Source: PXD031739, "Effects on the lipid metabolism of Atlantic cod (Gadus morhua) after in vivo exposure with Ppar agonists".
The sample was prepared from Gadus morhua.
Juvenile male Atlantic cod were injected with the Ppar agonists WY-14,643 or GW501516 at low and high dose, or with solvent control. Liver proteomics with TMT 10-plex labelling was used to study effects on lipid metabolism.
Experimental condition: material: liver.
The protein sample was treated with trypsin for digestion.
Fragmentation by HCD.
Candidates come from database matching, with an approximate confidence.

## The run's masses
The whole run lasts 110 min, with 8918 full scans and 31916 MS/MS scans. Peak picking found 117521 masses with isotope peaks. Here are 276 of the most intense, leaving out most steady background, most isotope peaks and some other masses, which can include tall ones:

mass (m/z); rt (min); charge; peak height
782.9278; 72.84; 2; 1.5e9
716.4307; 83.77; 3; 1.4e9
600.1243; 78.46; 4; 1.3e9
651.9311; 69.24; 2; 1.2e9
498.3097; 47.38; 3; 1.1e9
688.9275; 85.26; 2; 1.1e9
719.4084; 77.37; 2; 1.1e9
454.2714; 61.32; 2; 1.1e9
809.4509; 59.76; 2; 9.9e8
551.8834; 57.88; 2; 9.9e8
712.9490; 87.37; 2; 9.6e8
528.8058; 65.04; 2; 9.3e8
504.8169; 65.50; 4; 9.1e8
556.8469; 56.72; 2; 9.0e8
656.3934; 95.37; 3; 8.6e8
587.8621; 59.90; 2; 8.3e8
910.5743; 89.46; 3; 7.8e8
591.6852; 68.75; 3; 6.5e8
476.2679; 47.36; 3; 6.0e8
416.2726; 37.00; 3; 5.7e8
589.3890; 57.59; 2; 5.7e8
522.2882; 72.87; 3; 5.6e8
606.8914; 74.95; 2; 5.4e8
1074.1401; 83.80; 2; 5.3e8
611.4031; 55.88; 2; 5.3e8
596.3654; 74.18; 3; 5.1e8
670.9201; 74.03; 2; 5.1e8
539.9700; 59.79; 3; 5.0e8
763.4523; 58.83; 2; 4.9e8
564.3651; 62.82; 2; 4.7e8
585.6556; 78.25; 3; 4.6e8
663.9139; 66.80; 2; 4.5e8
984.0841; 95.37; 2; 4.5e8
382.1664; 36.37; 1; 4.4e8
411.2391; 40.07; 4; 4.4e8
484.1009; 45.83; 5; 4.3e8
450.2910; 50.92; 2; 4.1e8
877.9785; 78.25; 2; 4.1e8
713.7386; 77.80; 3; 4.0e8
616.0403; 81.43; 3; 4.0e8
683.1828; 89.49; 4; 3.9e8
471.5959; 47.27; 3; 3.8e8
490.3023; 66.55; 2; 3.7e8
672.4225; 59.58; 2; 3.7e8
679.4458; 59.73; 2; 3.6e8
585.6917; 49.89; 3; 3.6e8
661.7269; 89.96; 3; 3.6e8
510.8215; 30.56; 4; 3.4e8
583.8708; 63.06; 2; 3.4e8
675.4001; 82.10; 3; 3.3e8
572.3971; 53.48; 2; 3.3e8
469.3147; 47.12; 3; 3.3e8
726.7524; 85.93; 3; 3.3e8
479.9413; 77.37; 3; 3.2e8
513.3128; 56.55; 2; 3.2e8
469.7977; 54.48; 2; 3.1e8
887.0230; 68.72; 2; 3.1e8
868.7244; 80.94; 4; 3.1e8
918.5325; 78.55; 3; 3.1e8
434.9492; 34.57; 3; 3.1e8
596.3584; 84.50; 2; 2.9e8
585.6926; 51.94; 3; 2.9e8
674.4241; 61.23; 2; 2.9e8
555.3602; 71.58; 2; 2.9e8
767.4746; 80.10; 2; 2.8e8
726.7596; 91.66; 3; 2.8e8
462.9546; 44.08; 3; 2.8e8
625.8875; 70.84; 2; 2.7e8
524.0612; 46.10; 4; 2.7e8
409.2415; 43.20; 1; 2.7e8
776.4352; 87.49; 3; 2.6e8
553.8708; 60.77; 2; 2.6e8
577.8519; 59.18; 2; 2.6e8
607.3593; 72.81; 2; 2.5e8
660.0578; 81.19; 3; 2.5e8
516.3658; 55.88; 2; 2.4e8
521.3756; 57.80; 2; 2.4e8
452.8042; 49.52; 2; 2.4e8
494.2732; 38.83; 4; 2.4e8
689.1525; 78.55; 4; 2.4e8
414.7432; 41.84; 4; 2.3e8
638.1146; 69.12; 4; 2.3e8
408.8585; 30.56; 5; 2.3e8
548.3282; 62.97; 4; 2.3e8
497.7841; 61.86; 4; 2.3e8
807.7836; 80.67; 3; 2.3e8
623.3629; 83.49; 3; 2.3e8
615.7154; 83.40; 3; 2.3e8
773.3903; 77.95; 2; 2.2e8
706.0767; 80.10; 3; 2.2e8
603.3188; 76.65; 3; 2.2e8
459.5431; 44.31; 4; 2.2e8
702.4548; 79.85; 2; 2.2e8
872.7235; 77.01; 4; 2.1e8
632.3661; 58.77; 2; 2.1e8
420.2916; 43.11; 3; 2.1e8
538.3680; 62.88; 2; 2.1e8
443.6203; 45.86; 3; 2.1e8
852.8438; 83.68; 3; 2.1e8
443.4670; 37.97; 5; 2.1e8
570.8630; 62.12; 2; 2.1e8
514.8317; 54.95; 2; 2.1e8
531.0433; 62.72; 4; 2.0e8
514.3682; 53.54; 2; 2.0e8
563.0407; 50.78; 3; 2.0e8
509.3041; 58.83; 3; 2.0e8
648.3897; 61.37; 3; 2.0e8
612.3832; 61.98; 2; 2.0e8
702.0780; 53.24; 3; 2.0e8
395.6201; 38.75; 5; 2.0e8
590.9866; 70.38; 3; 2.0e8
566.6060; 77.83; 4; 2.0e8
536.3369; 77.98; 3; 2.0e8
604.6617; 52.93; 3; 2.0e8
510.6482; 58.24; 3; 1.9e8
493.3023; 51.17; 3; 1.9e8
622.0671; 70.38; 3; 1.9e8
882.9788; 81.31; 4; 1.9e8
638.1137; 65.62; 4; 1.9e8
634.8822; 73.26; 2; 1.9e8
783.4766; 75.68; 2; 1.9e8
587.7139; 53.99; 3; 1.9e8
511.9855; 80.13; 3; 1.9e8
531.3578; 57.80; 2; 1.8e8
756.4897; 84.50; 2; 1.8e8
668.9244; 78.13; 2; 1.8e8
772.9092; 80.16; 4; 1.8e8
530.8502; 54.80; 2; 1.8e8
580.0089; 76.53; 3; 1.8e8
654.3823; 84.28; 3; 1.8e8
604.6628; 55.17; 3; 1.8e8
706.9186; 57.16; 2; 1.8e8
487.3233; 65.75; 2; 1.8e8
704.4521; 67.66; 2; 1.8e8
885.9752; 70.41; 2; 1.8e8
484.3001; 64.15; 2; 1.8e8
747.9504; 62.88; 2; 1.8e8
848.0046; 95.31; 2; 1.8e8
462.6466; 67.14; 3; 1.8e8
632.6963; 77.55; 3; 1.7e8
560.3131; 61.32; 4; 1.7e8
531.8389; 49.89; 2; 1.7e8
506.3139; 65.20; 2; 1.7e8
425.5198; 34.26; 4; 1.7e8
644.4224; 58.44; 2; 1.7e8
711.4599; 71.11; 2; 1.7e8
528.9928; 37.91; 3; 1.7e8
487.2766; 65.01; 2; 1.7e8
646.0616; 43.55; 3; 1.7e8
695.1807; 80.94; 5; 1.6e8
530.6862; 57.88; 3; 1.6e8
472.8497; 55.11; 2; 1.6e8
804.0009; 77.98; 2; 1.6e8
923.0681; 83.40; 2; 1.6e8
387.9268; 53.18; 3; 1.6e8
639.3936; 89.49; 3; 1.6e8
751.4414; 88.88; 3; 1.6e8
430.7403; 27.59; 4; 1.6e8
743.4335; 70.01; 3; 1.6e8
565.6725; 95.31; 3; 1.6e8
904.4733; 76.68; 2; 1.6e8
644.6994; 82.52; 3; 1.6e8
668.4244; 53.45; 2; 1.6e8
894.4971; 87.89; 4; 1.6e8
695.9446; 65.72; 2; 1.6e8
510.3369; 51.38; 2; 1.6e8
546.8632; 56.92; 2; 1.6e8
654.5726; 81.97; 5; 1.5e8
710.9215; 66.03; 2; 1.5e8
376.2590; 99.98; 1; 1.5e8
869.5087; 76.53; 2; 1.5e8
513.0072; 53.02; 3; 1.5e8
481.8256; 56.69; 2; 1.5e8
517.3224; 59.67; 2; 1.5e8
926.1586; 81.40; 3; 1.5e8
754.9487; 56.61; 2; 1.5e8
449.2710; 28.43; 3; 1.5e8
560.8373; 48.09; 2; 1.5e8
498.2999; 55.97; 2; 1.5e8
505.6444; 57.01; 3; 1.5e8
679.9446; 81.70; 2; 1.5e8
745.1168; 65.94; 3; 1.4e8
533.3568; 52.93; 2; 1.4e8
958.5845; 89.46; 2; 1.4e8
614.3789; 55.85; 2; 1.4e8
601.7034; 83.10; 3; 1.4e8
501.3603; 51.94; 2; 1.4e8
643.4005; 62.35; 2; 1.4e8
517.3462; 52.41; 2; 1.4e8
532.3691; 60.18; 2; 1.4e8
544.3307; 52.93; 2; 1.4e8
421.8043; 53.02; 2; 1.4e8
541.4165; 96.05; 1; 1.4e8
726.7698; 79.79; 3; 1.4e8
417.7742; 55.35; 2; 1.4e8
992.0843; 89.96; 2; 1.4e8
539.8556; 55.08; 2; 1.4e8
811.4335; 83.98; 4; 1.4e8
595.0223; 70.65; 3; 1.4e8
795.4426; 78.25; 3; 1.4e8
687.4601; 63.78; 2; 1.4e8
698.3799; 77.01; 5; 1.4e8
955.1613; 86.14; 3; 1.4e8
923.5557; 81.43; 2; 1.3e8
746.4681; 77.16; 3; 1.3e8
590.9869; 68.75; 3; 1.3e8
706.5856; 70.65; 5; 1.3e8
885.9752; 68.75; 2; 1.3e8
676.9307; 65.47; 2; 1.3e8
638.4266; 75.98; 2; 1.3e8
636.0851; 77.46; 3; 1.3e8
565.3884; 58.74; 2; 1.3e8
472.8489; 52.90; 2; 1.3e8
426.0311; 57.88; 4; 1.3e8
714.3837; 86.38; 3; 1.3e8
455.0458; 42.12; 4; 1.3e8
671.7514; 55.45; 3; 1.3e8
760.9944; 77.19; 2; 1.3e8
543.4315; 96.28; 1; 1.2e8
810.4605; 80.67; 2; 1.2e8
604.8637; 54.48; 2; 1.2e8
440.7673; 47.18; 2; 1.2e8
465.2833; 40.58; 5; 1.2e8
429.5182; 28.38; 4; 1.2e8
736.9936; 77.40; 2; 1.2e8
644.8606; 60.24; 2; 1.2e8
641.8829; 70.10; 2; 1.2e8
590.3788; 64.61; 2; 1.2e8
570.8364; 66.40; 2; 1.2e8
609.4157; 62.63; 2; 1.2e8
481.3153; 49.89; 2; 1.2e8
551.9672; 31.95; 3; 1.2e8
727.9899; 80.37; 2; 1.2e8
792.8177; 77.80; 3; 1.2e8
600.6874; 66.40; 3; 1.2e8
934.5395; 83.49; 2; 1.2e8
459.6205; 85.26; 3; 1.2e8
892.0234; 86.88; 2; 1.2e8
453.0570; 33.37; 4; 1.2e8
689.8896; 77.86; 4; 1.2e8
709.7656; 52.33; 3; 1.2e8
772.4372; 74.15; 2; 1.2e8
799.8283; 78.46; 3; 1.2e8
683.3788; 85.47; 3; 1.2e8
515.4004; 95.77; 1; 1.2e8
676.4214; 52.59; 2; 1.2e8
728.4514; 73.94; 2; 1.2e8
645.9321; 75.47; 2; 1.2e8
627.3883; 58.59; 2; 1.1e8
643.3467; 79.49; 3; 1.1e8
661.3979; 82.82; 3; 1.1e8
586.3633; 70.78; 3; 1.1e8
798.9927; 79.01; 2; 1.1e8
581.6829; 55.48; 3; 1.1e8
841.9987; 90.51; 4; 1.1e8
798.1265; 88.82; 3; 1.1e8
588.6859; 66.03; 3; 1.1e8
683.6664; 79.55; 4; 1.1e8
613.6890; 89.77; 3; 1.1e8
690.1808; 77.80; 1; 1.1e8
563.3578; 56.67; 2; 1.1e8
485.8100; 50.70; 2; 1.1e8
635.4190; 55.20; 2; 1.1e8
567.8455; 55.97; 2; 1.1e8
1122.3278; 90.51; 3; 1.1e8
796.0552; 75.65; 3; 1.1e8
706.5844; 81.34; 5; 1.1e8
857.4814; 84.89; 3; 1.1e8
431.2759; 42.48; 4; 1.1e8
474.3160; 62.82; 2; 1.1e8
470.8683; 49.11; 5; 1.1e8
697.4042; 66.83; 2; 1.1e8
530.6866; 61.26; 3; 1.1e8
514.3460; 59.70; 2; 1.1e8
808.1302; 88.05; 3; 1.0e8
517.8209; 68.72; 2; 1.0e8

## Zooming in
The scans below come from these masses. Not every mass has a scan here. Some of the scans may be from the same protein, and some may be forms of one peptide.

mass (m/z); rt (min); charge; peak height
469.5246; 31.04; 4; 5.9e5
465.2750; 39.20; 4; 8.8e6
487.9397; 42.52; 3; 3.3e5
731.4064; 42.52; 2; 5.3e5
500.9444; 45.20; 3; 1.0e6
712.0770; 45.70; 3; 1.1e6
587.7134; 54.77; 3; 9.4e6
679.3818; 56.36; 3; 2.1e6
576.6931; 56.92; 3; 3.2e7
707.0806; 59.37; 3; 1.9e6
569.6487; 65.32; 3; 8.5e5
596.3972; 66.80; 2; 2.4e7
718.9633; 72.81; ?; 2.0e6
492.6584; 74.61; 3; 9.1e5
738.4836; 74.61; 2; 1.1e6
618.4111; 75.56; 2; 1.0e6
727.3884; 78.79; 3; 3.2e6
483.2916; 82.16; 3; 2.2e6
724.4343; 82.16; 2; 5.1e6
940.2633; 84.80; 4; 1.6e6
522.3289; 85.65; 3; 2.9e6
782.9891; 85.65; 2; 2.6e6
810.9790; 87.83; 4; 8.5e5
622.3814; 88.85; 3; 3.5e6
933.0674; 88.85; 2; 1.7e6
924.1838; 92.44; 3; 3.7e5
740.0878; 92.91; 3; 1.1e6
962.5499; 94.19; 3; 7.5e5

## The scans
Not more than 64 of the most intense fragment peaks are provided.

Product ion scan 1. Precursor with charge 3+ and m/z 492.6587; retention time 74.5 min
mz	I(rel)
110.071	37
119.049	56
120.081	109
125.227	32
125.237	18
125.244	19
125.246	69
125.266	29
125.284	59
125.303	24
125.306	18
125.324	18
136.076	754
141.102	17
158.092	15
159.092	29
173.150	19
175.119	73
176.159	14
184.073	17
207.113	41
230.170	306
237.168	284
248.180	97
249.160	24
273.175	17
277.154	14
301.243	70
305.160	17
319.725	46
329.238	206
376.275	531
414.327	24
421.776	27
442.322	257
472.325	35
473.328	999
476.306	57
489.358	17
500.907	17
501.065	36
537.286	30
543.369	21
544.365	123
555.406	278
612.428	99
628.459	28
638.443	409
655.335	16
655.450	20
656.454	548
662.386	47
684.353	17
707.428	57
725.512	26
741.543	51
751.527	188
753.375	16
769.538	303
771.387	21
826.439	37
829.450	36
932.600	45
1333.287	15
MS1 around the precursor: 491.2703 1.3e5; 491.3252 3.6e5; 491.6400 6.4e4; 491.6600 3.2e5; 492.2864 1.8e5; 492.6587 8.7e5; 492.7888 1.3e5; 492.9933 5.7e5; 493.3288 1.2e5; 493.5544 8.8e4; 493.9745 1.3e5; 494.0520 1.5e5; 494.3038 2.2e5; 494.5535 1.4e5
Likeliest peptide: [+229.1629]-VILTLYAPK[+229.1629] (99%)
Assigned peaks:
- 473.328: y2
- 136.076: imm(Y)
- 656.454: b4
- 376.275: y1
- 638.443: b4-H2O
- 230.170: whole tag
- 769.538: b5
- 237.168: y2^2+
- 555.406: b3
- 442.322: b2
- 329.238: b1
- 751.527: b5-H2O
- 544.365: y3
- 301.243: a1
- 707.428: y4
- 741.543: a5
- 932.600: b6
- 628.459: a4
- 414.327: a2
- 249.160: internal LY-CO
- 277.154: internal LY

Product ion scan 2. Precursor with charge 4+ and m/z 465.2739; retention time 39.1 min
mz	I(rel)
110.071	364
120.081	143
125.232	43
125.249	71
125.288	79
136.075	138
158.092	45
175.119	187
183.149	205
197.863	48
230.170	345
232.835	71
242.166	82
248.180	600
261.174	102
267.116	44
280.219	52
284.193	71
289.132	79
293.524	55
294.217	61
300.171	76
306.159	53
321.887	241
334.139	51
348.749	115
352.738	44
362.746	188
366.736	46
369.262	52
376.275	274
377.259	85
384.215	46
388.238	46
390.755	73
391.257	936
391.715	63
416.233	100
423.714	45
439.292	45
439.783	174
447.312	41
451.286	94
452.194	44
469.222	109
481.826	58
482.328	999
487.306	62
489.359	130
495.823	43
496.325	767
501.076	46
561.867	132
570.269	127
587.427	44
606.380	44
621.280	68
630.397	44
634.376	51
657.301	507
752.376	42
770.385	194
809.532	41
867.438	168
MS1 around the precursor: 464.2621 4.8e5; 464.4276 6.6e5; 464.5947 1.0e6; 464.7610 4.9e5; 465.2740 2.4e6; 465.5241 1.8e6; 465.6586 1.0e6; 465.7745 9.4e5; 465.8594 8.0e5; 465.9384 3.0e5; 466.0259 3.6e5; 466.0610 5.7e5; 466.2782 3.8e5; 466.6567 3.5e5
Likeliest peptide: [+229.1629]-K[+229.1629]HGPIPLSTYMR (99%)
Assigned peaks:
- 391.257: b3^2+
- 496.325: b5^2+
- 657.301: y5
- 110.071: imm(H)
- 230.170: whole tag
- 770.385: y6
- 362.746: b2^2+
- 175.119: y1
- 439.783: b4^2+
- 867.438: y7
- 136.075: imm(Y)
- 570.269: y4
- 469.222: y3
- 261.174: b3^3+
- 242.166: b2^3+
- 289.132: y2-NH3
- 294.217: b1^2+
- 293.524: b4^3+
- 306.159: y2
- 158.092: y1-NH3
- 587.427: b1
- 452.194: y3-NH3
- 752.376: y6-H2O

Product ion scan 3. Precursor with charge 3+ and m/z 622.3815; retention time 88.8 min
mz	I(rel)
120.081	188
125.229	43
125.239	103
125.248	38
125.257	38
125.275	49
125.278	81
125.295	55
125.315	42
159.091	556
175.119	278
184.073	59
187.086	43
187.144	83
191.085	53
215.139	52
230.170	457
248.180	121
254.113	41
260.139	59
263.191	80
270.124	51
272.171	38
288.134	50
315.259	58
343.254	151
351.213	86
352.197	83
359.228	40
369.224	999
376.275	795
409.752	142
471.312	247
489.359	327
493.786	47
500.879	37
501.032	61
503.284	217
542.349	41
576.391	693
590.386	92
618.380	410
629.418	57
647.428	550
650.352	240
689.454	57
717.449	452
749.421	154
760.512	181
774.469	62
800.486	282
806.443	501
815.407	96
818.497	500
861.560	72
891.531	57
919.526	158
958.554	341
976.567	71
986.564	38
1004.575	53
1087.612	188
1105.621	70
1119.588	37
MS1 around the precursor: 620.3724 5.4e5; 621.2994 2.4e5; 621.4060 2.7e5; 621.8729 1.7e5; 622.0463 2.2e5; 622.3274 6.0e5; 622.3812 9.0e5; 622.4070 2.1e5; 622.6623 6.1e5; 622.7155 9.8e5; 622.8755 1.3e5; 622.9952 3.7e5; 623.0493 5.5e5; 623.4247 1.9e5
Likeliest peptide: [+229.1629]-LQFVTWTLASLK[+229.1629] (99%)
Assigned peaks:
- 376.275: y1
- 576.391: y3
- 159.091: imm(W)
- 647.428: y4
- 818.497: b5
- 230.170: whole tag
- 717.449: b4
- 618.380: b3
- 489.359: y2
- 800.486: b5-H2O
- 471.312: b2
- 120.081: imm(F)
- 1087.612: b7-H2O
- 760.512: y5
- 343.254: b1
- 590.386: a3
- 187.144: internal TL-CO
- 861.560: y6
- 1105.621: b7
- 260.139: internal TW-CO
- 315.259: a1
- 629.418: y4-H2O
- 689.454: a4
- 1004.575: b6
- 215.139: internal TL
- 270.124: internal TW-H2O
- 288.134: internal TW
- 986.564: b6-H2O

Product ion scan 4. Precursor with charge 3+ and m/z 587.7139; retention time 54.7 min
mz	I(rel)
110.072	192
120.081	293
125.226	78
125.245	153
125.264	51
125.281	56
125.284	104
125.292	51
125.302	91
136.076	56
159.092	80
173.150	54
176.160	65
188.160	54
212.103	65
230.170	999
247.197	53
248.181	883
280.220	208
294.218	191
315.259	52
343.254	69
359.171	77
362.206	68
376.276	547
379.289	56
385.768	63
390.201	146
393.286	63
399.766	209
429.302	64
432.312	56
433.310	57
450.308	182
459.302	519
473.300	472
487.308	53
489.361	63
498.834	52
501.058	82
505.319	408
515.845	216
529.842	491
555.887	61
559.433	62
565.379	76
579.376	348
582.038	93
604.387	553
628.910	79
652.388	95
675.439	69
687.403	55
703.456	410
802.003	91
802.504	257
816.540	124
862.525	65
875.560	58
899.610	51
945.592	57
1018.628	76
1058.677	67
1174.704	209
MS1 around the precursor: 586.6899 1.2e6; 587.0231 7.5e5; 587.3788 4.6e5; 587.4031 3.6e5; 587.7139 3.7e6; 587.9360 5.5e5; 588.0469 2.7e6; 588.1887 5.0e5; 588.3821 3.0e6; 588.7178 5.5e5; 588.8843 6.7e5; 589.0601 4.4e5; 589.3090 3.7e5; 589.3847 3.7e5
Likeliest peptide: [+229.1629]-K[+229.1629]PNFLVVEK[+229.1629] (99%)
Assigned peaks:
- 230.170: whole tag
- 604.387: y3
- 376.276: y1
- 529.842: b5^2+
- 473.300: b4^2+
- 703.456: y4
- 505.319: y2
- 579.376: b6^2+
- 120.081: imm(F)
- 399.766: b3^2+
- 1174.704: y8
- 294.218: b1^2+
- 816.540: y5
- 582.038: precursor-NH3^3+
- 628.910: b7^2+
- 359.171: internal PNF
- 1058.677: b5
- 212.103: internal PN
- 559.433: a1
- 945.592: b4
- 487.308: y2-H2O

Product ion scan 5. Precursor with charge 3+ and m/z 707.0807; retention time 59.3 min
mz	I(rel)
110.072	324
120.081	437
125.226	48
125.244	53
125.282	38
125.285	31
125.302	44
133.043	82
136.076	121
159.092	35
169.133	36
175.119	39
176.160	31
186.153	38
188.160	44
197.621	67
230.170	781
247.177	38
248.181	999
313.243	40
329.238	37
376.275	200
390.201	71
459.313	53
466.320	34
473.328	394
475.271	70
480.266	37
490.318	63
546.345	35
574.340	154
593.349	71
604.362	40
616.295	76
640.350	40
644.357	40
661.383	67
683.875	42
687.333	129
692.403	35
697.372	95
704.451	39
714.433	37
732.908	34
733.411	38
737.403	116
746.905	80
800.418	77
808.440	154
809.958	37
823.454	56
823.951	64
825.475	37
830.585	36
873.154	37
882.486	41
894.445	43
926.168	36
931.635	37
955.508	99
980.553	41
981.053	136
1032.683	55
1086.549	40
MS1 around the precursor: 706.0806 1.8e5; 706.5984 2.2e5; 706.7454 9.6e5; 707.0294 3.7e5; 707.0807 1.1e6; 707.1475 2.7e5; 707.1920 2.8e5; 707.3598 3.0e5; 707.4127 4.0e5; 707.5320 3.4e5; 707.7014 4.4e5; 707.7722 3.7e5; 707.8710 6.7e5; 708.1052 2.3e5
Likeliest peptide: [+229.1629]-GSTVYAFMTTK[+229.1629]PK[+229.1629] as its M+1 isotope (99%)
Assigned peaks:
- 230.170: whole tag
- 120.081: imm(F)
- 473.328: y2
- 376.275: y1
- 574.340: b4
- 808.440: b6
- 136.076: imm(Y)
- 737.403: b5
- 955.508: b7
- 475.271: b3
- 823.951: b11^2+ isotope
- 823.454: b11^2+
- 1032.683: y5
- 1086.549: b8
- 931.635: y4
- 830.585: y3
- 546.345: a4
- 466.320: y4^2+

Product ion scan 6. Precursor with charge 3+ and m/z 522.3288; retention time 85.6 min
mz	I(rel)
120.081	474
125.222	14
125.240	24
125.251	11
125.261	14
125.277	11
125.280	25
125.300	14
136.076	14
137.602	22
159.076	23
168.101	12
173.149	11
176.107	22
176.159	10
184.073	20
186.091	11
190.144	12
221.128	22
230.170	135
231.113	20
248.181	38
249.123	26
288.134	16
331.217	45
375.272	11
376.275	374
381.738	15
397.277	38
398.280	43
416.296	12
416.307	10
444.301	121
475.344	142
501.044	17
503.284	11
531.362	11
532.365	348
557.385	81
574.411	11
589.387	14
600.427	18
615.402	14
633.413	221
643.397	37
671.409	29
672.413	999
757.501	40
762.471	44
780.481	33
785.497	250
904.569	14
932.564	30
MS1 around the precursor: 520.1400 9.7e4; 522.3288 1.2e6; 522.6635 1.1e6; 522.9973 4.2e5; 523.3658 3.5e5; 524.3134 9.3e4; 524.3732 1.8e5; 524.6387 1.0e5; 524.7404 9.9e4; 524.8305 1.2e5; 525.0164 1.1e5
Likeliest peptide: [+229.1629]-TLLDIFTGVK[+229.1629] (99%)
Assigned peaks:
- 672.413: b4
- 120.081: imm(F)
- 376.275: y1
- 532.365: y3
- 785.497: b5
- 633.413: y4
- 475.344: y2
- 230.170: whole tag
- 444.301: b2
- 557.385: b3
- 331.217: b1
- 762.471: y5-H2O
- 757.501: a5
- 780.481: y5
- 932.564: b6
- 249.123: internal FT
- 159.076: internal TG
- 221.128: internal FT-CO
- 231.113: internal FT-H2O
- 381.738: y5-H2O^2+
- 904.569: a6
- 615.402: y4-H2O
- 416.307: a2

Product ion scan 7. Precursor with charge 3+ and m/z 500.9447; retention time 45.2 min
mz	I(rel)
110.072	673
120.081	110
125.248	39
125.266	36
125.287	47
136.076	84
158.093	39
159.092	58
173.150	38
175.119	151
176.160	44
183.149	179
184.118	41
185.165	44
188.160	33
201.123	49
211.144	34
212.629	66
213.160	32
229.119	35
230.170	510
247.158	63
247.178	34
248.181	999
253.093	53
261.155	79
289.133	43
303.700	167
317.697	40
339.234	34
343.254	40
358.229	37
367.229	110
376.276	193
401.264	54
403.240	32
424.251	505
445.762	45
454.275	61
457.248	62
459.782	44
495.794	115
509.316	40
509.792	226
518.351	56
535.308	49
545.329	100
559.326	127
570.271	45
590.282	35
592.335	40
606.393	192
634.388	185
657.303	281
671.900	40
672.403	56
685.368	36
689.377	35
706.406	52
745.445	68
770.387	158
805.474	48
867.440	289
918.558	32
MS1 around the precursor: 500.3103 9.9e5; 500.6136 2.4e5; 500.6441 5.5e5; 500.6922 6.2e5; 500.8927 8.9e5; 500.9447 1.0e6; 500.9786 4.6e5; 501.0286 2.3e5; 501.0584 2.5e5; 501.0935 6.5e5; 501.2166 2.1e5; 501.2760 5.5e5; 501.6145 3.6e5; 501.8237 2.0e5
Relative to scan 2, the neutral mass is about 357.25 Da lighter. Shared peaks include that scan's y1, y4, y5, y6 and y7. Moved by the same mass, divided by the ion's charge: that scan's b2^2+ to 184.118 (b1^2+ here), b3^2+ to 212.629 (b2^2+ here), b4^2+ to 261.155 (b3^2+ here), b5^2+ to 317.697 (b4^2+ here).
Likeliest peptide: [+229.1629]-HGPIPLSTYMR (99%)
Assigned peaks:
- 110.072: imm(H)
- 230.170: whole tag
- 424.251: b2
- 867.440: y7
- 657.303: y5
- 606.393: a4
- 634.388: b4
- 770.387: y6
- 175.119: y1
- 367.229: b1
- 136.076: imm(Y)
- 261.155: b3^2+
- 212.629: b2^2+
- 570.271: y4
- 289.133: y2-NH3
- 184.118: b1^2+
- 317.697: b4^2+
- 158.093: y1-NH3
- 339.234: a1

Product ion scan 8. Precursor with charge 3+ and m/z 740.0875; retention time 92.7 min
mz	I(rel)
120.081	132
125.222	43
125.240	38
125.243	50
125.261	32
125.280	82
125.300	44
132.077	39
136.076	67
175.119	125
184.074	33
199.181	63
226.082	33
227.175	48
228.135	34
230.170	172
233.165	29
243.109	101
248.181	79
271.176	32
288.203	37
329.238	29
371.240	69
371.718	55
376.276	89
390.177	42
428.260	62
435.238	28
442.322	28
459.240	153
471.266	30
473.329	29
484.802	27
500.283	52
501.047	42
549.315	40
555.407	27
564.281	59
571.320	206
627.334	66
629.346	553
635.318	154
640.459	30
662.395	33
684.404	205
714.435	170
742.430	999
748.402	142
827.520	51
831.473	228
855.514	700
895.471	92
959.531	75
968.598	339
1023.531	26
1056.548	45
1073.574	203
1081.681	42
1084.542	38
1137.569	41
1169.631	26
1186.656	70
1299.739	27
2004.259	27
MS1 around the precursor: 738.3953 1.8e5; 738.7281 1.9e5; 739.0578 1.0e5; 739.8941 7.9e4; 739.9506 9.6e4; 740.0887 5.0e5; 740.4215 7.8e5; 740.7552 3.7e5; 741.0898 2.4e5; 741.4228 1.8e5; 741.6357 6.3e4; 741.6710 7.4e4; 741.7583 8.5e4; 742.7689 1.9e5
Likeliest peptide: [+229.1629]-NDIGIILINQFIAEM[+15.9949]IR (99%)
Assigned peaks:
- 742.430: b5
- 855.514: b6
- 629.346: b4
- 968.598: b7
- 831.473: y7-CH4SO
- 571.320: y5-CH4SO
- 684.404: y6-CH4SO
- 1073.574: y9-CH4SO
- 230.170: whole tag
- 714.435: a5
- 635.318: y5
- 459.240: b2
- 748.402: y6
- 120.081: imm(F)
- 175.119: y1
- 243.109: internal NQ
- 895.471: y7
- 959.531: y8-CH4SO
- 1186.656: y10-CH4SO
- 371.240: y3-CH4SO
- 199.181: internal II-CO
- 564.281: y4
- 500.283: y4-CH4SO
- 827.520: a6
- 227.175: internal II
- 390.177: internal NQF
- 1081.681: b8
- 1137.569: y9
- 288.203: y2
- 228.135: internal IN
- 271.176: y2-NH3
- 435.238: y3
- 1299.739: y11-CH4SO
- 1023.531: y8

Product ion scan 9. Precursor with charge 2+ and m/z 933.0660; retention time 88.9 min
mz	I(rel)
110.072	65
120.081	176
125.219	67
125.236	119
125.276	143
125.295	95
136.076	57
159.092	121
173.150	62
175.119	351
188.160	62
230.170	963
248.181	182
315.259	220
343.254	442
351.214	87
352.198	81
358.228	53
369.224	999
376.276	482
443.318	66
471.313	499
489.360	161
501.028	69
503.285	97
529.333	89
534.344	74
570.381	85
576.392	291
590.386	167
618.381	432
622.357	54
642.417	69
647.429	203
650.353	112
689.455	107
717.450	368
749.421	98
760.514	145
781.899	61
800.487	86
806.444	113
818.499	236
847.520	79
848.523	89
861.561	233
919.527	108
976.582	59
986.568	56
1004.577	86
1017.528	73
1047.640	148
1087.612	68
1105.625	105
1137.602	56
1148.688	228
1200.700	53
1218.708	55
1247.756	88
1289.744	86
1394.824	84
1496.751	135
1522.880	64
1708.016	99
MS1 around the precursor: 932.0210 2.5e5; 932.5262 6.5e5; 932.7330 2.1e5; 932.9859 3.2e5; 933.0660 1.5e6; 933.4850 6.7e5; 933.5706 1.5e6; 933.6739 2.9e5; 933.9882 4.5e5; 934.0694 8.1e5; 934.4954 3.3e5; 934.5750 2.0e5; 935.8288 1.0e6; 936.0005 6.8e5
Same neutral mass as scan 3, at another charge and at about the same time. The peaks in common include scan 3's b6, b7, y1, y2, y3, y4, y5 and y6.
Likeliest peptide: [+229.1629]-LQFVTWTLASLK[+229.1629] (99%)
Assigned peaks:
- 230.170: whole tag
- 471.313: b2
- 376.276: y1
- 343.254: b1
- 618.381: b3
- 717.450: b4
- 576.392: y3
- 818.499: b5
- 861.561: y6
- 1148.688: y8
- 315.259: a1
- 647.429: y4
- 120.081: imm(F)
- 590.386: a3
- 489.360: y2
- 1047.640: y7
- 760.514: y5
- 159.092: imm(W)
- 689.455: a4
- 1105.625: b7
- 1247.756: y9
- 800.487: b5-H2O
- 1289.744: b9
- 1004.577: b6
- 1394.824: y10
- 1087.612: b7-H2O
- 443.318: a2
- 1522.880: y11
- 976.582: a6
- 986.568: b6-H2O
- 1218.708: b8
- 1200.700: b8-H2O

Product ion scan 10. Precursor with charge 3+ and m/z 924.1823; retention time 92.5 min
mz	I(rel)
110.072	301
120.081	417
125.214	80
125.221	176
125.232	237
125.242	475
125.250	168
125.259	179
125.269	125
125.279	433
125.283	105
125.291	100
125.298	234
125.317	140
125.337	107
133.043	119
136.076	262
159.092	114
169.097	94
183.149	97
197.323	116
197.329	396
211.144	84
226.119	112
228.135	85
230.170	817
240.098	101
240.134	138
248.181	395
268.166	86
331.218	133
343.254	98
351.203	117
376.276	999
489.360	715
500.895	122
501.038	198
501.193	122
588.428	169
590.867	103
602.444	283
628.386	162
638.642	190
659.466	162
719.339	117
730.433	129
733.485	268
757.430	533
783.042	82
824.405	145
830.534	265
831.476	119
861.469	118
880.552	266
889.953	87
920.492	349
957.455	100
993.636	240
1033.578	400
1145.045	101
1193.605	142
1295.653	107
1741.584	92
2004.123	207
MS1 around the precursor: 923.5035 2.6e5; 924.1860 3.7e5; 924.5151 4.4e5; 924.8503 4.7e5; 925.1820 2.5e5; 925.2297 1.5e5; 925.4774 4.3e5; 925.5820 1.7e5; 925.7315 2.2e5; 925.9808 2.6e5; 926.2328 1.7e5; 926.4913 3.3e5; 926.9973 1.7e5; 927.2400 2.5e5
Likeliest peptide: [+229.1629]-TPTVEYLC[+57.0215]TQQNILFMLLK[+229.1629] (99%)
Assigned peaks:
- 376.276: y1
- 230.170: whole tag
- 489.360: y2
- 757.430: b5
- 120.081: imm(F)
- 1033.578: b7
- 920.492: b6
- 602.444: y3
- 733.485: y4
- 880.552: y5
- 136.076: imm(Y)
- 993.636: y6
- 628.386: b4
- 1193.605: b8
- 331.218: b1
- 730.433: y10-NH3^2+
- 133.043: imm(C(cam))

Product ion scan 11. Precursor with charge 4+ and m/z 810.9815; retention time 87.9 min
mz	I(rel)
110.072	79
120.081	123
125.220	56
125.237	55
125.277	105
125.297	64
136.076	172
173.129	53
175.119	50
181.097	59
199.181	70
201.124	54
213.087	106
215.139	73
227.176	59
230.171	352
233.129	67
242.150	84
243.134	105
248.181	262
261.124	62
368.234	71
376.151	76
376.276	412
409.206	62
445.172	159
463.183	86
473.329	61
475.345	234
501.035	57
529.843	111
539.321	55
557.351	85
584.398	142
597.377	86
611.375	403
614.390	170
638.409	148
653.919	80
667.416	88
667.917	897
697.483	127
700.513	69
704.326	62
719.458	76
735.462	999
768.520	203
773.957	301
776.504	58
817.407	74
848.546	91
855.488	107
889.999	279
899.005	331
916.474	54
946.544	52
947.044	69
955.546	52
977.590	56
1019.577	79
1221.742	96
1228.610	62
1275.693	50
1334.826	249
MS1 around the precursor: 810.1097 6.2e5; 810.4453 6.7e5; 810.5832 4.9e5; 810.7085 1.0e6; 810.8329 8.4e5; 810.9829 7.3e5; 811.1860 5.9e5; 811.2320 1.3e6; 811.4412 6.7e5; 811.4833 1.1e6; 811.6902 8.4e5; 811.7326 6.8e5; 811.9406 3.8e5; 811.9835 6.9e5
Likeliest peptide: [+229.1629]-K[+229.1629]LPFNYIPDYSLQILELPYVK[+229.1629] (99%)
Assigned peaks:
- 735.462: y4
- 667.917: b7^2+
- 376.276: y1
- 611.375: b6^2+
- 230.171: whole tag
- 899.005: b11^2+
- 773.957: b9^2+
- 889.999: b11-H2O^2+
- 1334.826: b7
- 475.345: y2
- 136.076: imm(Y)
- 638.409: y3
- 120.081: imm(F)
- 529.843: b5^2+
- 855.488: b10^2+
- 213.087: internal PD
- 243.134: internal LE
- 1221.742: b6
- 848.546: y5
- 463.183: internal PDYS
- 242.150: internal LQ
- 1019.577: b13^2+
- 376.151: internal PDY
- 215.139: internal LE-CO
- 368.234: y4^2+
- 199.181: internal IL-CO
- 947.044: b12-H2O^2+ isotope
- 700.513: b2
- 233.129: internal PY-CO
- 704.326: internal PDYSLQ
- 261.124: internal PY
- 227.176: internal IL
- 977.590: y6
- 201.124: internal SL
- 173.129: internal SL-CO
- 955.546: b12^2+
- 946.544: b12-H2O^2+

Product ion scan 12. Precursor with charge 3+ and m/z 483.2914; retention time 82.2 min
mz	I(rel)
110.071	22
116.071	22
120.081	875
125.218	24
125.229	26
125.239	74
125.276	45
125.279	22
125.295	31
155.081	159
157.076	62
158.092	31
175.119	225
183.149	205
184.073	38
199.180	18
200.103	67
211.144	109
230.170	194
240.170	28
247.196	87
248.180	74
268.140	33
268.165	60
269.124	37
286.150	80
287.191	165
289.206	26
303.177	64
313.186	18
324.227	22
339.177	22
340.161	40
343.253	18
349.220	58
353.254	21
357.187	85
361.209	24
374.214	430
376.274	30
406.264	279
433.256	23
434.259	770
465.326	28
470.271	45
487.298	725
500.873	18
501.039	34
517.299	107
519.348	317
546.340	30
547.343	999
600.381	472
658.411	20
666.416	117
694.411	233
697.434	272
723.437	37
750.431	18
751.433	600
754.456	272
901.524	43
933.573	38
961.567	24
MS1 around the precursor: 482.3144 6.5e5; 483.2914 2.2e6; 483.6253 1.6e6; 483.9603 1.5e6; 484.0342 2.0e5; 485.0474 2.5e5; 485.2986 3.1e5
Likeliest peptide: [+229.1629]-GFLFGPLLAQR (99%)
Assigned peaks:
- 547.343: b3
- 120.081: imm(F)
- 434.259: b2
- 487.298: y4
- 751.433: b5
- 600.381: y5
- 374.214: y3
- 519.348: a3
- 406.264: a2
- 754.456: y7
- 697.434: y6
- 694.411: b4
- 175.119: y1
- 183.149: internal PL-CO
- 230.170: whole tag
- 287.191: b1
- 155.081: internal GP
- 666.416: a4
- 211.144: internal PL
- 357.187: y3-NH3
- 286.150: y2-NH3
- 200.103: internal AQ
- 303.177: y2
- 268.165: internal GPL
- 349.220: y6^2+
- 470.271: y4-NH3
- 901.524: y8
- 933.573: a7
- 723.437: a5
- 158.092: y1-NH3
- 961.567: b7
- 324.227: internal PLL
- 313.186: internal LAQ

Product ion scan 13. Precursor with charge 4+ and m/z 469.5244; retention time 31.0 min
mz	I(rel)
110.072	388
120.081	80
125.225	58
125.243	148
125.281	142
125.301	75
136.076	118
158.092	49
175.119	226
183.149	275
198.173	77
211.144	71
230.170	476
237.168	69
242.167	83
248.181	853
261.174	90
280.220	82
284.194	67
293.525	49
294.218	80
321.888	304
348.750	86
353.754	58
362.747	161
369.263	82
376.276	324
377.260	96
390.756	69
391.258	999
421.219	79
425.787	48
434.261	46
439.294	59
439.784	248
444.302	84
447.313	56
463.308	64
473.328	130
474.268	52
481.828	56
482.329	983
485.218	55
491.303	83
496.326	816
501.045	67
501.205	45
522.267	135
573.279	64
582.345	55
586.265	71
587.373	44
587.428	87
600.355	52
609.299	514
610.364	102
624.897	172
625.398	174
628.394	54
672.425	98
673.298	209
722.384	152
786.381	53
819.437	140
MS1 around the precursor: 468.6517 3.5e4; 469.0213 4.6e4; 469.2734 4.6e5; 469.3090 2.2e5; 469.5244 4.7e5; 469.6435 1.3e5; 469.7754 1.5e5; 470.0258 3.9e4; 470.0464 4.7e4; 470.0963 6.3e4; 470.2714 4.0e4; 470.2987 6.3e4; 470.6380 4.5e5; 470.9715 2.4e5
Likeliest peptide: [+229.1629]-K[+229.1629]HGPIPLSTYM[+15.9949]R as its M+1 isotope (99%)
Assigned peaks:
- 391.258: b3^2+
- 496.326: b5^2+
- 609.299: y5-CH4SO
- 230.170: whole tag
- 110.072: imm(H)
- 439.784: b4^2+
- 175.119: y1
- 673.298: y5
- 362.747: b2^2+
- 722.384: y6-CH4SO
- 819.437: y7-CH4SO
- 522.267: y4-CH4SO
- 136.076: imm(Y)
- 261.174: b3^3+
- 587.428: b1
- 242.167: b2^3+
- 294.218: b1^2+
- 421.219: y3-CH4SO
- 586.265: y4
- 485.218: y3
- 786.381: y6
- 158.092: y1-NH3
- 293.525: b4^3+

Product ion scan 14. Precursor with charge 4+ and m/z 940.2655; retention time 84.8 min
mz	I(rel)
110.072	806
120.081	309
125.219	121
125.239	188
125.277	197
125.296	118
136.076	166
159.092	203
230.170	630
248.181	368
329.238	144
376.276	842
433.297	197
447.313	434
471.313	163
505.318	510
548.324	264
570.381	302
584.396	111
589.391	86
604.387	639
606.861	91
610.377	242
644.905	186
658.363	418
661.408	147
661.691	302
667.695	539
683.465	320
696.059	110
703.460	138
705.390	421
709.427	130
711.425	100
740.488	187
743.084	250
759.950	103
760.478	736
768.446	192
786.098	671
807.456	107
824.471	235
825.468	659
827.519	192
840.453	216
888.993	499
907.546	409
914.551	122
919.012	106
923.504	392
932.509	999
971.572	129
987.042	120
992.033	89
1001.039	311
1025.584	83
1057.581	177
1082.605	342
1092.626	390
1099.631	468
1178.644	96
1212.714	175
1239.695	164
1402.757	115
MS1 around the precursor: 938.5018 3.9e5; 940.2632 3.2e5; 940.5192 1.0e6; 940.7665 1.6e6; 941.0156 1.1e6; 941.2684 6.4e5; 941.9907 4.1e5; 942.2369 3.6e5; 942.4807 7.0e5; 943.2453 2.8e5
Likeliest peptide: [+229.1629]-VFLGGLK[+229.1629]DETEESHLLEYFGQFGVVEK[+229.1629] (99%)
Assigned peaks:
- 932.509: b13^2+
- 376.276: y1
- 110.072: imm(H)
- 760.478: y5
- 786.098: b17^3+
- 604.387: y3
- 230.170: whole tag
- 667.695: b14^3+
- 505.318: y2
- 888.993: b12^2+
- 705.390: b15^3+
- 907.546: y6
- 923.504: b13-H2O^2+
- 1092.626: y8
- 1001.039: b14^2+
- 120.081: imm(F)
- 743.084: b16^3+
- 824.471: b11^2+
- 840.453: b18^3+
- 644.905: b8^2+
- 1057.581: b15^2+
- 136.076: imm(Y)
- 1239.695: y9
- 329.238: b1
- 703.460: y4
- 709.427: b9^2+
- 1402.757: y10
- 759.950: b10^2+
- 1178.644: b17^2+
- 992.033: b14-H2O^2+
- 589.391: b3

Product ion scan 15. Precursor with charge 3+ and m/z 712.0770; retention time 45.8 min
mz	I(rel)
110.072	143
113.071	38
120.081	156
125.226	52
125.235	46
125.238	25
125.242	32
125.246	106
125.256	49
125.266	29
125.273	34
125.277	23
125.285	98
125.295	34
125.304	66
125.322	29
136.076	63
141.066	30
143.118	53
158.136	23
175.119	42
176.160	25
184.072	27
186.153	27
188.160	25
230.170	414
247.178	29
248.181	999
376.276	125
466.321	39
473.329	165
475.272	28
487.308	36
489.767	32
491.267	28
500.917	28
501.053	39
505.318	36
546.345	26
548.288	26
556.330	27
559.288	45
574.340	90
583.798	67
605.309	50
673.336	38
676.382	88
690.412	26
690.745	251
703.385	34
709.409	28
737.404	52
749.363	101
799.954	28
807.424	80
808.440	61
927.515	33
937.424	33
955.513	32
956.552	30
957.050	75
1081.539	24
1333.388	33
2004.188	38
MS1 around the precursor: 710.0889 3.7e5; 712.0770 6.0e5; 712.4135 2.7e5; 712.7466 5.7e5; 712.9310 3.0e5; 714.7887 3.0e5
Likeliest peptide: [+229.1629]-GSTVYAFM[+15.9949]TTK[+229.1629]PK[+229.1629] (95%)
Assigned peaks:
- 230.170: whole tag
- 690.745: precursor-CH4SO^3+
- 473.329: y2
- 120.081: imm(F)
- 376.276: y1
- 574.340: b4
- 136.076: imm(Y)
- 808.440: b6
- 737.404: b5
- 466.321: y4^2+
- 927.515: a7
- 955.513: b7
- 709.409: a5
- 475.272: b3
- 556.330: b4-H2O
- 690.412: y8-H2O^2+
- 546.345: a4

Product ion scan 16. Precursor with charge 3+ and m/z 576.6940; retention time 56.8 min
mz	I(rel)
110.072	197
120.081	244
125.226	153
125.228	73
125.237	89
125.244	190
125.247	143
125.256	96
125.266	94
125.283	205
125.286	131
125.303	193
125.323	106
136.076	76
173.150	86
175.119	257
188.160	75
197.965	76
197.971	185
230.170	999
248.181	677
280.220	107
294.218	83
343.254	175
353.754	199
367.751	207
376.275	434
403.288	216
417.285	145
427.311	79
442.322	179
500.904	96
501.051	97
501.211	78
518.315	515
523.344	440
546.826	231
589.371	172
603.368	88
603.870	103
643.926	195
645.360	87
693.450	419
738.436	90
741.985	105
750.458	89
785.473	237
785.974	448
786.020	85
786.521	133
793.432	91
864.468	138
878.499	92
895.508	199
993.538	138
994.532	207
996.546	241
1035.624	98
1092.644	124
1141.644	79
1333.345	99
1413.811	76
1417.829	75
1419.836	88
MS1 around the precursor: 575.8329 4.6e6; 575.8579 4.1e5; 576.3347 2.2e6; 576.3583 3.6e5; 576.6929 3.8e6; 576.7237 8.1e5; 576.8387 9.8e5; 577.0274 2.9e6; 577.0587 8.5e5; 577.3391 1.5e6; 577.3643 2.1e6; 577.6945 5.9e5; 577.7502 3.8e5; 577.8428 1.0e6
Likeliest peptide: [+229.1629]-K[+229.1629]FVSDGIFK[+229.1629] (99%)
Assigned peaks:
- 230.170: whole tag
- 518.315: b5^2+
- 523.344: y2
- 376.275: y1
- 693.450: y4
- 120.081: imm(F)
- 546.826: b6^2+
- 367.751: b2^2+
- 895.508: y6
- 417.285: b3^2+
- 1092.644: b6
- 603.870: b7^2+ isotope
- 1035.624: b5
- 603.368: b7^2+
- 294.218: b1^2+
- 1141.644: y8

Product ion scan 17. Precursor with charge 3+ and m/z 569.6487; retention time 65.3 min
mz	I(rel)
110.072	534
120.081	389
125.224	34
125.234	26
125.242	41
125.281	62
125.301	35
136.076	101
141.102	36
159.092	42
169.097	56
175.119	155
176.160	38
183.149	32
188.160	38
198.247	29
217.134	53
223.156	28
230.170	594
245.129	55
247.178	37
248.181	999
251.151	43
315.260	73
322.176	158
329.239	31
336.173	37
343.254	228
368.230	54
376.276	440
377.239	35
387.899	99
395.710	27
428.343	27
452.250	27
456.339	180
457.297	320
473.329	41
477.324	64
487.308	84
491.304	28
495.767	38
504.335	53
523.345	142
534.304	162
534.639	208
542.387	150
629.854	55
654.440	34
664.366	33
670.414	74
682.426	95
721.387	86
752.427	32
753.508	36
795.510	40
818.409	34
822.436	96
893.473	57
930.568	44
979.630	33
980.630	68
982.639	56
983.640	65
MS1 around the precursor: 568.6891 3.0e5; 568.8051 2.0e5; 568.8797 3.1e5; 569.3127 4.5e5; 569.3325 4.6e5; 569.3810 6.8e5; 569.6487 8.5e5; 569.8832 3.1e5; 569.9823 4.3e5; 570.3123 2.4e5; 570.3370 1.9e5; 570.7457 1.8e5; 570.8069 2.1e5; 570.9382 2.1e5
Likeliest peptide: no confident match

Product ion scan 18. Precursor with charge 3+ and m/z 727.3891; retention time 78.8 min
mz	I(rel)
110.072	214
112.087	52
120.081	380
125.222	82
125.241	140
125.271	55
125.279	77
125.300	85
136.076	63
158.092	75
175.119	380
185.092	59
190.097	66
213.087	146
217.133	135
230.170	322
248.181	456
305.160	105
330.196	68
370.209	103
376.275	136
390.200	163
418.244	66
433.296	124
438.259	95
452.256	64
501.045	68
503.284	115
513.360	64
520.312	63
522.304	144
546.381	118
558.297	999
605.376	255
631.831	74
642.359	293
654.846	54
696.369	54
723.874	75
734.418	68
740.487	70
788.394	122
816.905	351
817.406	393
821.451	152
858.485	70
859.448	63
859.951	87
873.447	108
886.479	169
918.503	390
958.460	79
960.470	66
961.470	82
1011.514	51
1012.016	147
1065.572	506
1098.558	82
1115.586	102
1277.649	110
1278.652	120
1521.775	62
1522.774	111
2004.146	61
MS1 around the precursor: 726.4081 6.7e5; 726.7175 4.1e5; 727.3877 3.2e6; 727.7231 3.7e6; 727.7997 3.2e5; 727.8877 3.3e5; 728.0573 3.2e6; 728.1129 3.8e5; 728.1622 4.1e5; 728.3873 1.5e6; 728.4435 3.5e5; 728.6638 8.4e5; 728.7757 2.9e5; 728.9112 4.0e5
Likeliest peptide: [+229.1629]-C[+57.0215]IRPFPDFPSEGILFR (99%)
Assigned peaks:
- 558.297: b7^2+
- 1065.572: y9
- 817.406: b12^2+ isotope
- 918.503: y8
- 120.081: imm(F)
- 175.119: y1
- 816.905: b12^2+
- 230.170: whole tag
- 642.359: b3-NH3
- 605.376: y5
- 886.479: b5-NH3
- 390.200: b1
- 821.451: y7
- 213.087: internal PD
- 788.394: b11^2+
- 1278.652: y11 isotope
- 503.284: b2
- 1522.774: y13 isotope
- 1277.649: y11
- 873.447: b13^2+
- 305.160: y2-NH3
- 370.209: b4-NH3^2+
- 1115.586: b7
- 1098.558: b7-NH3
- 723.874: b10^2+
- 158.092: y1-NH3
- 631.831: b8^2+
- 330.196: b3^2+
- 734.418: y6
- 418.244: y3-NH3
- 452.256: b5^2+
- 1521.775: y13
- 185.092: internal PS
- 112.087: imm(R-NH3)

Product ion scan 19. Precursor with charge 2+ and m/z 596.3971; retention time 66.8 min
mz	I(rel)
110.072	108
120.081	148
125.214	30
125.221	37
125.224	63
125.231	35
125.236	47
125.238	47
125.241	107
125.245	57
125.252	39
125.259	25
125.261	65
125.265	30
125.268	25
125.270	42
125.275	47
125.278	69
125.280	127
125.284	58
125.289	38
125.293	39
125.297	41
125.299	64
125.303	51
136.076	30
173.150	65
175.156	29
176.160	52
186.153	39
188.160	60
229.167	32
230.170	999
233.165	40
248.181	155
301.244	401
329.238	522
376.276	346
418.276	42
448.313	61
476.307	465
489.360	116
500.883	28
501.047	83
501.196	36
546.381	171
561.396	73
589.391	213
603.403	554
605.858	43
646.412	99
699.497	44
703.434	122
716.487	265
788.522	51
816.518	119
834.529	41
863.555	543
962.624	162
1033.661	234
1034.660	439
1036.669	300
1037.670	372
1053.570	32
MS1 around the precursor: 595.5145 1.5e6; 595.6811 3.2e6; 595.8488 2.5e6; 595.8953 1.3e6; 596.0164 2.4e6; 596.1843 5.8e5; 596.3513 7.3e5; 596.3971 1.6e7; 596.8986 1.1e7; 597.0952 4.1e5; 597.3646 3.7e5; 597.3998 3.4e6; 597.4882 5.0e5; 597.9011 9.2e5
Relative to scan 14, this peptide measures about 2566.25 Da lighter. The peaks in common include that scan's b1, b3 and y1.
Likeliest peptide: [+229.1629]-VFLGGLK[+229.1629] (99%)
Assigned peaks:
- 230.170: whole tag
- 603.403: y4
- 863.555: y6
- 329.238: b1
- 476.307: b2
- 301.244: a1
- 376.276: y1
- 716.487: y5
- 589.391: b3
- 546.381: y3
- 120.081: imm(F)
- 703.434: b5
- 816.518: b6
- 489.360: y2
- 646.412: b4
- 561.396: a3
- 448.313: a2
- 788.522: a6

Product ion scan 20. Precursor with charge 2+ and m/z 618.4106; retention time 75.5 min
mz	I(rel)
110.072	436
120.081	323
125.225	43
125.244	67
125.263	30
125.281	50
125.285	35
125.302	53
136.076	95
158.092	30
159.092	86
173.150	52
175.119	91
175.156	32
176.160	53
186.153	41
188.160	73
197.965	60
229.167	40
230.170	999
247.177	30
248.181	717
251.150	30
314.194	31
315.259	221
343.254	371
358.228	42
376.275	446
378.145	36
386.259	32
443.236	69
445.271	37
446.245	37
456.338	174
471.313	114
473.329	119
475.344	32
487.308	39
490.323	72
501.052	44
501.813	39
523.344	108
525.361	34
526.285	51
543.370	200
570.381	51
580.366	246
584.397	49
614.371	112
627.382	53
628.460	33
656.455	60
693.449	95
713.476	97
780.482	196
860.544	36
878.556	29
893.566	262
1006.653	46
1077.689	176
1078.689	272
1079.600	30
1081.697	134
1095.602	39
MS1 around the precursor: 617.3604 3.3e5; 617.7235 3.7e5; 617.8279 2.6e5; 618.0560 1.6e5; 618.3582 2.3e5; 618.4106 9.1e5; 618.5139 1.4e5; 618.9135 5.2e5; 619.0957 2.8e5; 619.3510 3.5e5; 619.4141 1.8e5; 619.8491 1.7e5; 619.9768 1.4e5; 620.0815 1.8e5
Likeliest peptide: [+229.1629]-LLSLGFK[+229.1629] (50%) / [+229.1629]-IISIGFK[+229.1629] (50%)
Assigned peaks (top candidate):
- 230.170: whole tag
- 376.275: y1
- 343.254: b1
- 120.081: imm(F)
- 893.566: y6
- 580.366: y3
- 315.259: a1
- 543.370: b3
- 780.482: y5
- 456.338: b2
- 523.344: y2
- 713.476: b5
- 693.449: y4
- 656.455: b4
- 860.544: b6
- 525.361: b3-H2O
- 628.460: a4

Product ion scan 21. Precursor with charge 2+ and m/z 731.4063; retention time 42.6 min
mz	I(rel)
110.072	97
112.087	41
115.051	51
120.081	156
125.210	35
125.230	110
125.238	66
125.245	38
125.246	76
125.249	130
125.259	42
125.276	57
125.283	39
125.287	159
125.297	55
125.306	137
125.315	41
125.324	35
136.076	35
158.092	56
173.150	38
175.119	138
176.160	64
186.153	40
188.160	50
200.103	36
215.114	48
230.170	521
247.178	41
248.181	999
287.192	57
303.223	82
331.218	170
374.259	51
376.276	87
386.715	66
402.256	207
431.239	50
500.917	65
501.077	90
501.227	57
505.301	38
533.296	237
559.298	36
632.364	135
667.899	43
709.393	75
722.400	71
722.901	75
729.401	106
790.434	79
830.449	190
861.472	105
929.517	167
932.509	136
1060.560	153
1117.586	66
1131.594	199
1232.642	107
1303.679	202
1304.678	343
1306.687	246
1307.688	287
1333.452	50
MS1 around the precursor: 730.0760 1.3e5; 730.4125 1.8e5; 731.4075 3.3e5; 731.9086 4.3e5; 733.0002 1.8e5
Likeliest peptide: [+229.1629]-TAMVTGAAQGIGR (99%)
Assigned peaks:
- 230.170: whole tag
- 533.296: b3
- 402.256: b2
- 1131.594: y12
- 830.449: y9
- 331.218: b1
- 929.517: y10
- 1060.560: b9
- 175.119: y1
- 932.509: b8
- 632.364: b4
- 729.401: y8
- 861.472: b7
- 303.223: a1
- 790.434: b6
- 722.901: precursor-H2O^2+ isotope
- 722.400: precursor-H2O^2+
- 1117.586: b10
- 158.092: y1-NH3
- 374.259: a2
- 215.114: y2-NH3
- 112.087: imm(R-NH3)
- 505.301: a3
- 200.103: internal GAA

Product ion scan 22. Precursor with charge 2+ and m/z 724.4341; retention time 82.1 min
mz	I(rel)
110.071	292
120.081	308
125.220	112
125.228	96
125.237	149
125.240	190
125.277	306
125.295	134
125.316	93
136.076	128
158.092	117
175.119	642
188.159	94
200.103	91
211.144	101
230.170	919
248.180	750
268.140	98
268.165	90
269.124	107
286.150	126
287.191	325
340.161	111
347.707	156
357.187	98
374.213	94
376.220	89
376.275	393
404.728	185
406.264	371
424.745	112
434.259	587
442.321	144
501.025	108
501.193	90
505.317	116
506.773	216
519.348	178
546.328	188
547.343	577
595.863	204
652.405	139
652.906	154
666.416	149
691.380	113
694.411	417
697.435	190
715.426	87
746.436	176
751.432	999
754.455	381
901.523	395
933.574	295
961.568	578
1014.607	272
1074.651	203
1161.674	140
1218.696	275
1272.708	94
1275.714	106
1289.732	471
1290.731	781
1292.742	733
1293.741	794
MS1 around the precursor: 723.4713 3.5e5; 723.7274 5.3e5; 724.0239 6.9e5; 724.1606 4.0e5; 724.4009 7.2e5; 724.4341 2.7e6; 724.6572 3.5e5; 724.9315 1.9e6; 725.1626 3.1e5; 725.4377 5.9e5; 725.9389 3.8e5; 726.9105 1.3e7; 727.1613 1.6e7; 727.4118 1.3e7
Same neutral mass as scan 12, in a different charge state and at about the same time. The peaks in common include scan 12's b4, b5, b7, y1, y3, y6, y7 and y8.
Likeliest peptide: [+229.1629]-GFLFGPLLAQR (99%)
Assigned peaks:
- 751.432: b5
- 230.170: whole tag
- 175.119: y1
- 434.259: b2
- 961.568: b7
- 547.343: b3
- 694.411: b4
- 901.523: y8
- 754.455: y7
- 406.264: a2
- 287.191: b1
- 120.081: imm(F)
- 933.574: a7
- 1014.607: y9
- 1074.651: b8
- 697.435: y6
- 519.348: a3
- 666.416: a4
- 1161.674: y10
- 286.150: y2-NH3
- 158.092: y1-NH3
- 211.144: internal PL
- 357.187: y3-NH3
- 374.213: y3
- 200.103: internal AQ
- 268.165: internal GPL
- 715.426: precursor-H2O^2+

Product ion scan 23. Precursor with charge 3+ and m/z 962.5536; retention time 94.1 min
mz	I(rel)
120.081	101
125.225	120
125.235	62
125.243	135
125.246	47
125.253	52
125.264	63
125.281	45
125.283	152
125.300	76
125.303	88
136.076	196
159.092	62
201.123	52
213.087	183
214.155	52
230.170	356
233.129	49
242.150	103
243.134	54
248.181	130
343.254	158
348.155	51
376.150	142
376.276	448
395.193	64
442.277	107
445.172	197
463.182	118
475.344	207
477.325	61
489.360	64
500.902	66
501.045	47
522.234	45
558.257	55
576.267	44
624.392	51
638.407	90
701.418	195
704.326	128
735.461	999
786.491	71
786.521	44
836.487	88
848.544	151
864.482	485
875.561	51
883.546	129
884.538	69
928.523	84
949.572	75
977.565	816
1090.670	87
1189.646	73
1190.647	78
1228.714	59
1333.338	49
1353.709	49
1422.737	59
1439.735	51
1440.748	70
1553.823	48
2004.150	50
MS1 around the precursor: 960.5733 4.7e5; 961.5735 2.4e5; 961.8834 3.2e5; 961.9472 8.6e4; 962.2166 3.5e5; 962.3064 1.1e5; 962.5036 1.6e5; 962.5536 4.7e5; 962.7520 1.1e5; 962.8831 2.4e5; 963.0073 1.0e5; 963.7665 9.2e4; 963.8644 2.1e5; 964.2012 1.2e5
Likeliest peptide: [+229.1629]-LPFNYIPDYSLQILELPYVK[+229.1629] as its M+2 isotope (98%)
Assigned peaks:
- 735.461: y4
- 977.565: b6
- 864.482: b5
- 376.276: y1
- 230.170: whole tag
- 475.344: y2
- 136.076: imm(Y)
- 701.418: b4
- 213.087: internal PD
- 343.254: b1
- 848.544: y5
- 376.150: internal PDY
- 704.326: internal PDYSLQ
- 463.182: internal PDYS
- 242.150: internal LQ
- 120.081: imm(F)
- 638.407: y3
- 836.487: a5
- 1090.670: y7
- 1190.647: b8 isotope
- 949.572: a6
- 1189.646: b8
- 1440.748: b10 isotope
- 243.134: internal LE
- 201.123: internal SL
- 214.155: internal LQ-CO
- 1439.735: b10
- 522.234: internal PFNY
- 576.267: internal PDYSL

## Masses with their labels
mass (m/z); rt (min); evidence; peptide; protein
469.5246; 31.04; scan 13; [+229.1629]-K[+229.1629]HGPIPLSTYM[+15.9949]R as its M+1 isotope; RPL21
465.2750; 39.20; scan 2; [+229.1629]-K[+229.1629]HGPIPLSTYMR; RPL21
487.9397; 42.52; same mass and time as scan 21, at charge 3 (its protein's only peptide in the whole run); [+229.1629]-TAMVTGAAQGIGR; 15-hydroxyprostaglandin dehydrogenase [NAD(+)] (A0A8C4Z8I1) (rests on one peptide)
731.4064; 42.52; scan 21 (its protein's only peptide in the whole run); [+229.1629]-TAMVTGAAQGIGR; 15-hydroxyprostaglandin dehydrogenase [NAD(+)] (A0A8C4Z8I1) (rests on one peptide)
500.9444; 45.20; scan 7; [+229.1629]-HGPIPLSTYMR; RPL21
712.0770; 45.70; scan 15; [+229.1629]-GSTVYAFM[+15.9949]TTK[+229.1629]PK[+229.1629]; Alpha-L-fucosidase (A0A8C4Z6V4)
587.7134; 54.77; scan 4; [+229.1629]-K[+229.1629]PNFLVVEK[+229.1629]; atp6v1f
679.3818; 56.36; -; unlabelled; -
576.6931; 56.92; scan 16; [+229.1629]-K[+229.1629]FVSDGIFK[+229.1629]; rps3
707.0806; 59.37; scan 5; [+229.1629]-GSTVYAFMTTK[+229.1629]PK[+229.1629] as its M+1 isotope; Alpha-L-fucosidase (A0A8C4Z6V4)
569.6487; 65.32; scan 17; unlabelled; -
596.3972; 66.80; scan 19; [+229.1629]-VFLGGLK[+229.1629]; hnrnpa0
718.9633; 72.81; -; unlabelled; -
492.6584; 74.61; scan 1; [+229.1629]-VILTLYAPK[+229.1629]; Alpha-L-fucosidase (A0A8C4Z6V4)
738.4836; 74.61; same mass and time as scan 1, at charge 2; [+229.1629]-VILTLYAPK[+229.1629]; Alpha-L-fucosidase (A0A8C4Z6V4)
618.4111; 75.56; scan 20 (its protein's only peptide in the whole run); [+229.1629]-LLSLGFK[+229.1629] (I or L uncertain); Piezo-type mechanosensitive ion channel component (A0A8C4Z5H0) (rests on one peptide)
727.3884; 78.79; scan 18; [+229.1629]-C[+57.0215]IRPFPDFPSEGILFR; APRT
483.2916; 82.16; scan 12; [+229.1629]-GFLFGPLLAQR; APRT
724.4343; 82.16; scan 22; [+229.1629]-GFLFGPLLAQR; APRT
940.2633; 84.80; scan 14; [+229.1629]-VFLGGLK[+229.1629]DETEESHLLEYFGQFGVVEK[+229.1629]; hnrnpa0
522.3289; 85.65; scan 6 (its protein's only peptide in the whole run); [+229.1629]-TLLDIFTGVK[+229.1629]; lig3 (rests on one peptide)
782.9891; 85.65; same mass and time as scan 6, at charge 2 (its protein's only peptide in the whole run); [+229.1629]-TLLDIFTGVK[+229.1629]; lig3 (rests on one peptide)
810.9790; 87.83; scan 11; [+229.1629]-K[+229.1629]LPFNYIPDYSLQILELPYVK[+229.1629]; Serpin peptidase inhibitor, clade B (ovalbumin), member 1 (A0A8C5FPA2)
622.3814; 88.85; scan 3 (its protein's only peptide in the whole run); [+229.1629]-LQFVTWTLASLK[+229.1629]; Ig-like domain-containing protein (A0A8C5BHY4) (rests on one peptide)
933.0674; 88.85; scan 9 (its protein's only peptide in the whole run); [+229.1629]-LQFVTWTLASLK[+229.1629]; Ig-like domain-containing protein (A0A8C5BHY4) (rests on one peptide)
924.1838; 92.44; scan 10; [+229.1629]-TPTVEYLC[+57.0215]TQQNILFMLLK[+229.1629]; cab39
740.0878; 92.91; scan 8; [+229.1629]-NDIGIILINQFIAEM[+15.9949]IR; atp6v1f
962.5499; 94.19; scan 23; [+229.1629]-LPFNYIPDYSLQILELPYVK[+229.1629] as its M+2 isotope; Serpin peptidase inhibitor, clade B (ovalbumin), member 1 (A0A8C5FPA2)

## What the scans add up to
- Scans 1, 5 and 15: 2 peptides of Alpha-L-fucosidase (LOC115535657, A0A8C4Z6V4). These scans cover residues 380-392 and 394-402 of its 452 residues.
- Scans 2, 7 and 13: 2 peptides of 60S ribosomal protein L21 (RPL21, A0A8C5D499). These scans cover residues 21-32 of its 161 residues.
- Scans 4 and 8: 2 peptides of V-type proton ATPase subunit F (atp6v1f, A0A8C5CMA4). These scans cover residues 33-41 and 59-75 of its 119 residues.
- Scans 11 and 23: 2 peptides of Serpin peptidase inhibitor, clade B (ovalbumin), member 1 (LOC115555558, A0A8C5FPA2). These scans cover residues 242-262 of its 419 residues.
- Scans 12, 18 and 22: 2 peptides of Adenine phosphoribosyltransferase (APRT, A0A8C4YZA4). These scans cover residues 16-31 and 71-81 of its 183 residues.
- Scans 14 and 19: 2 peptides of RRM domain-containing protein (hnrnpa0, A0A8C5CBI5). These scans cover residues 100-126 of its 311 residues.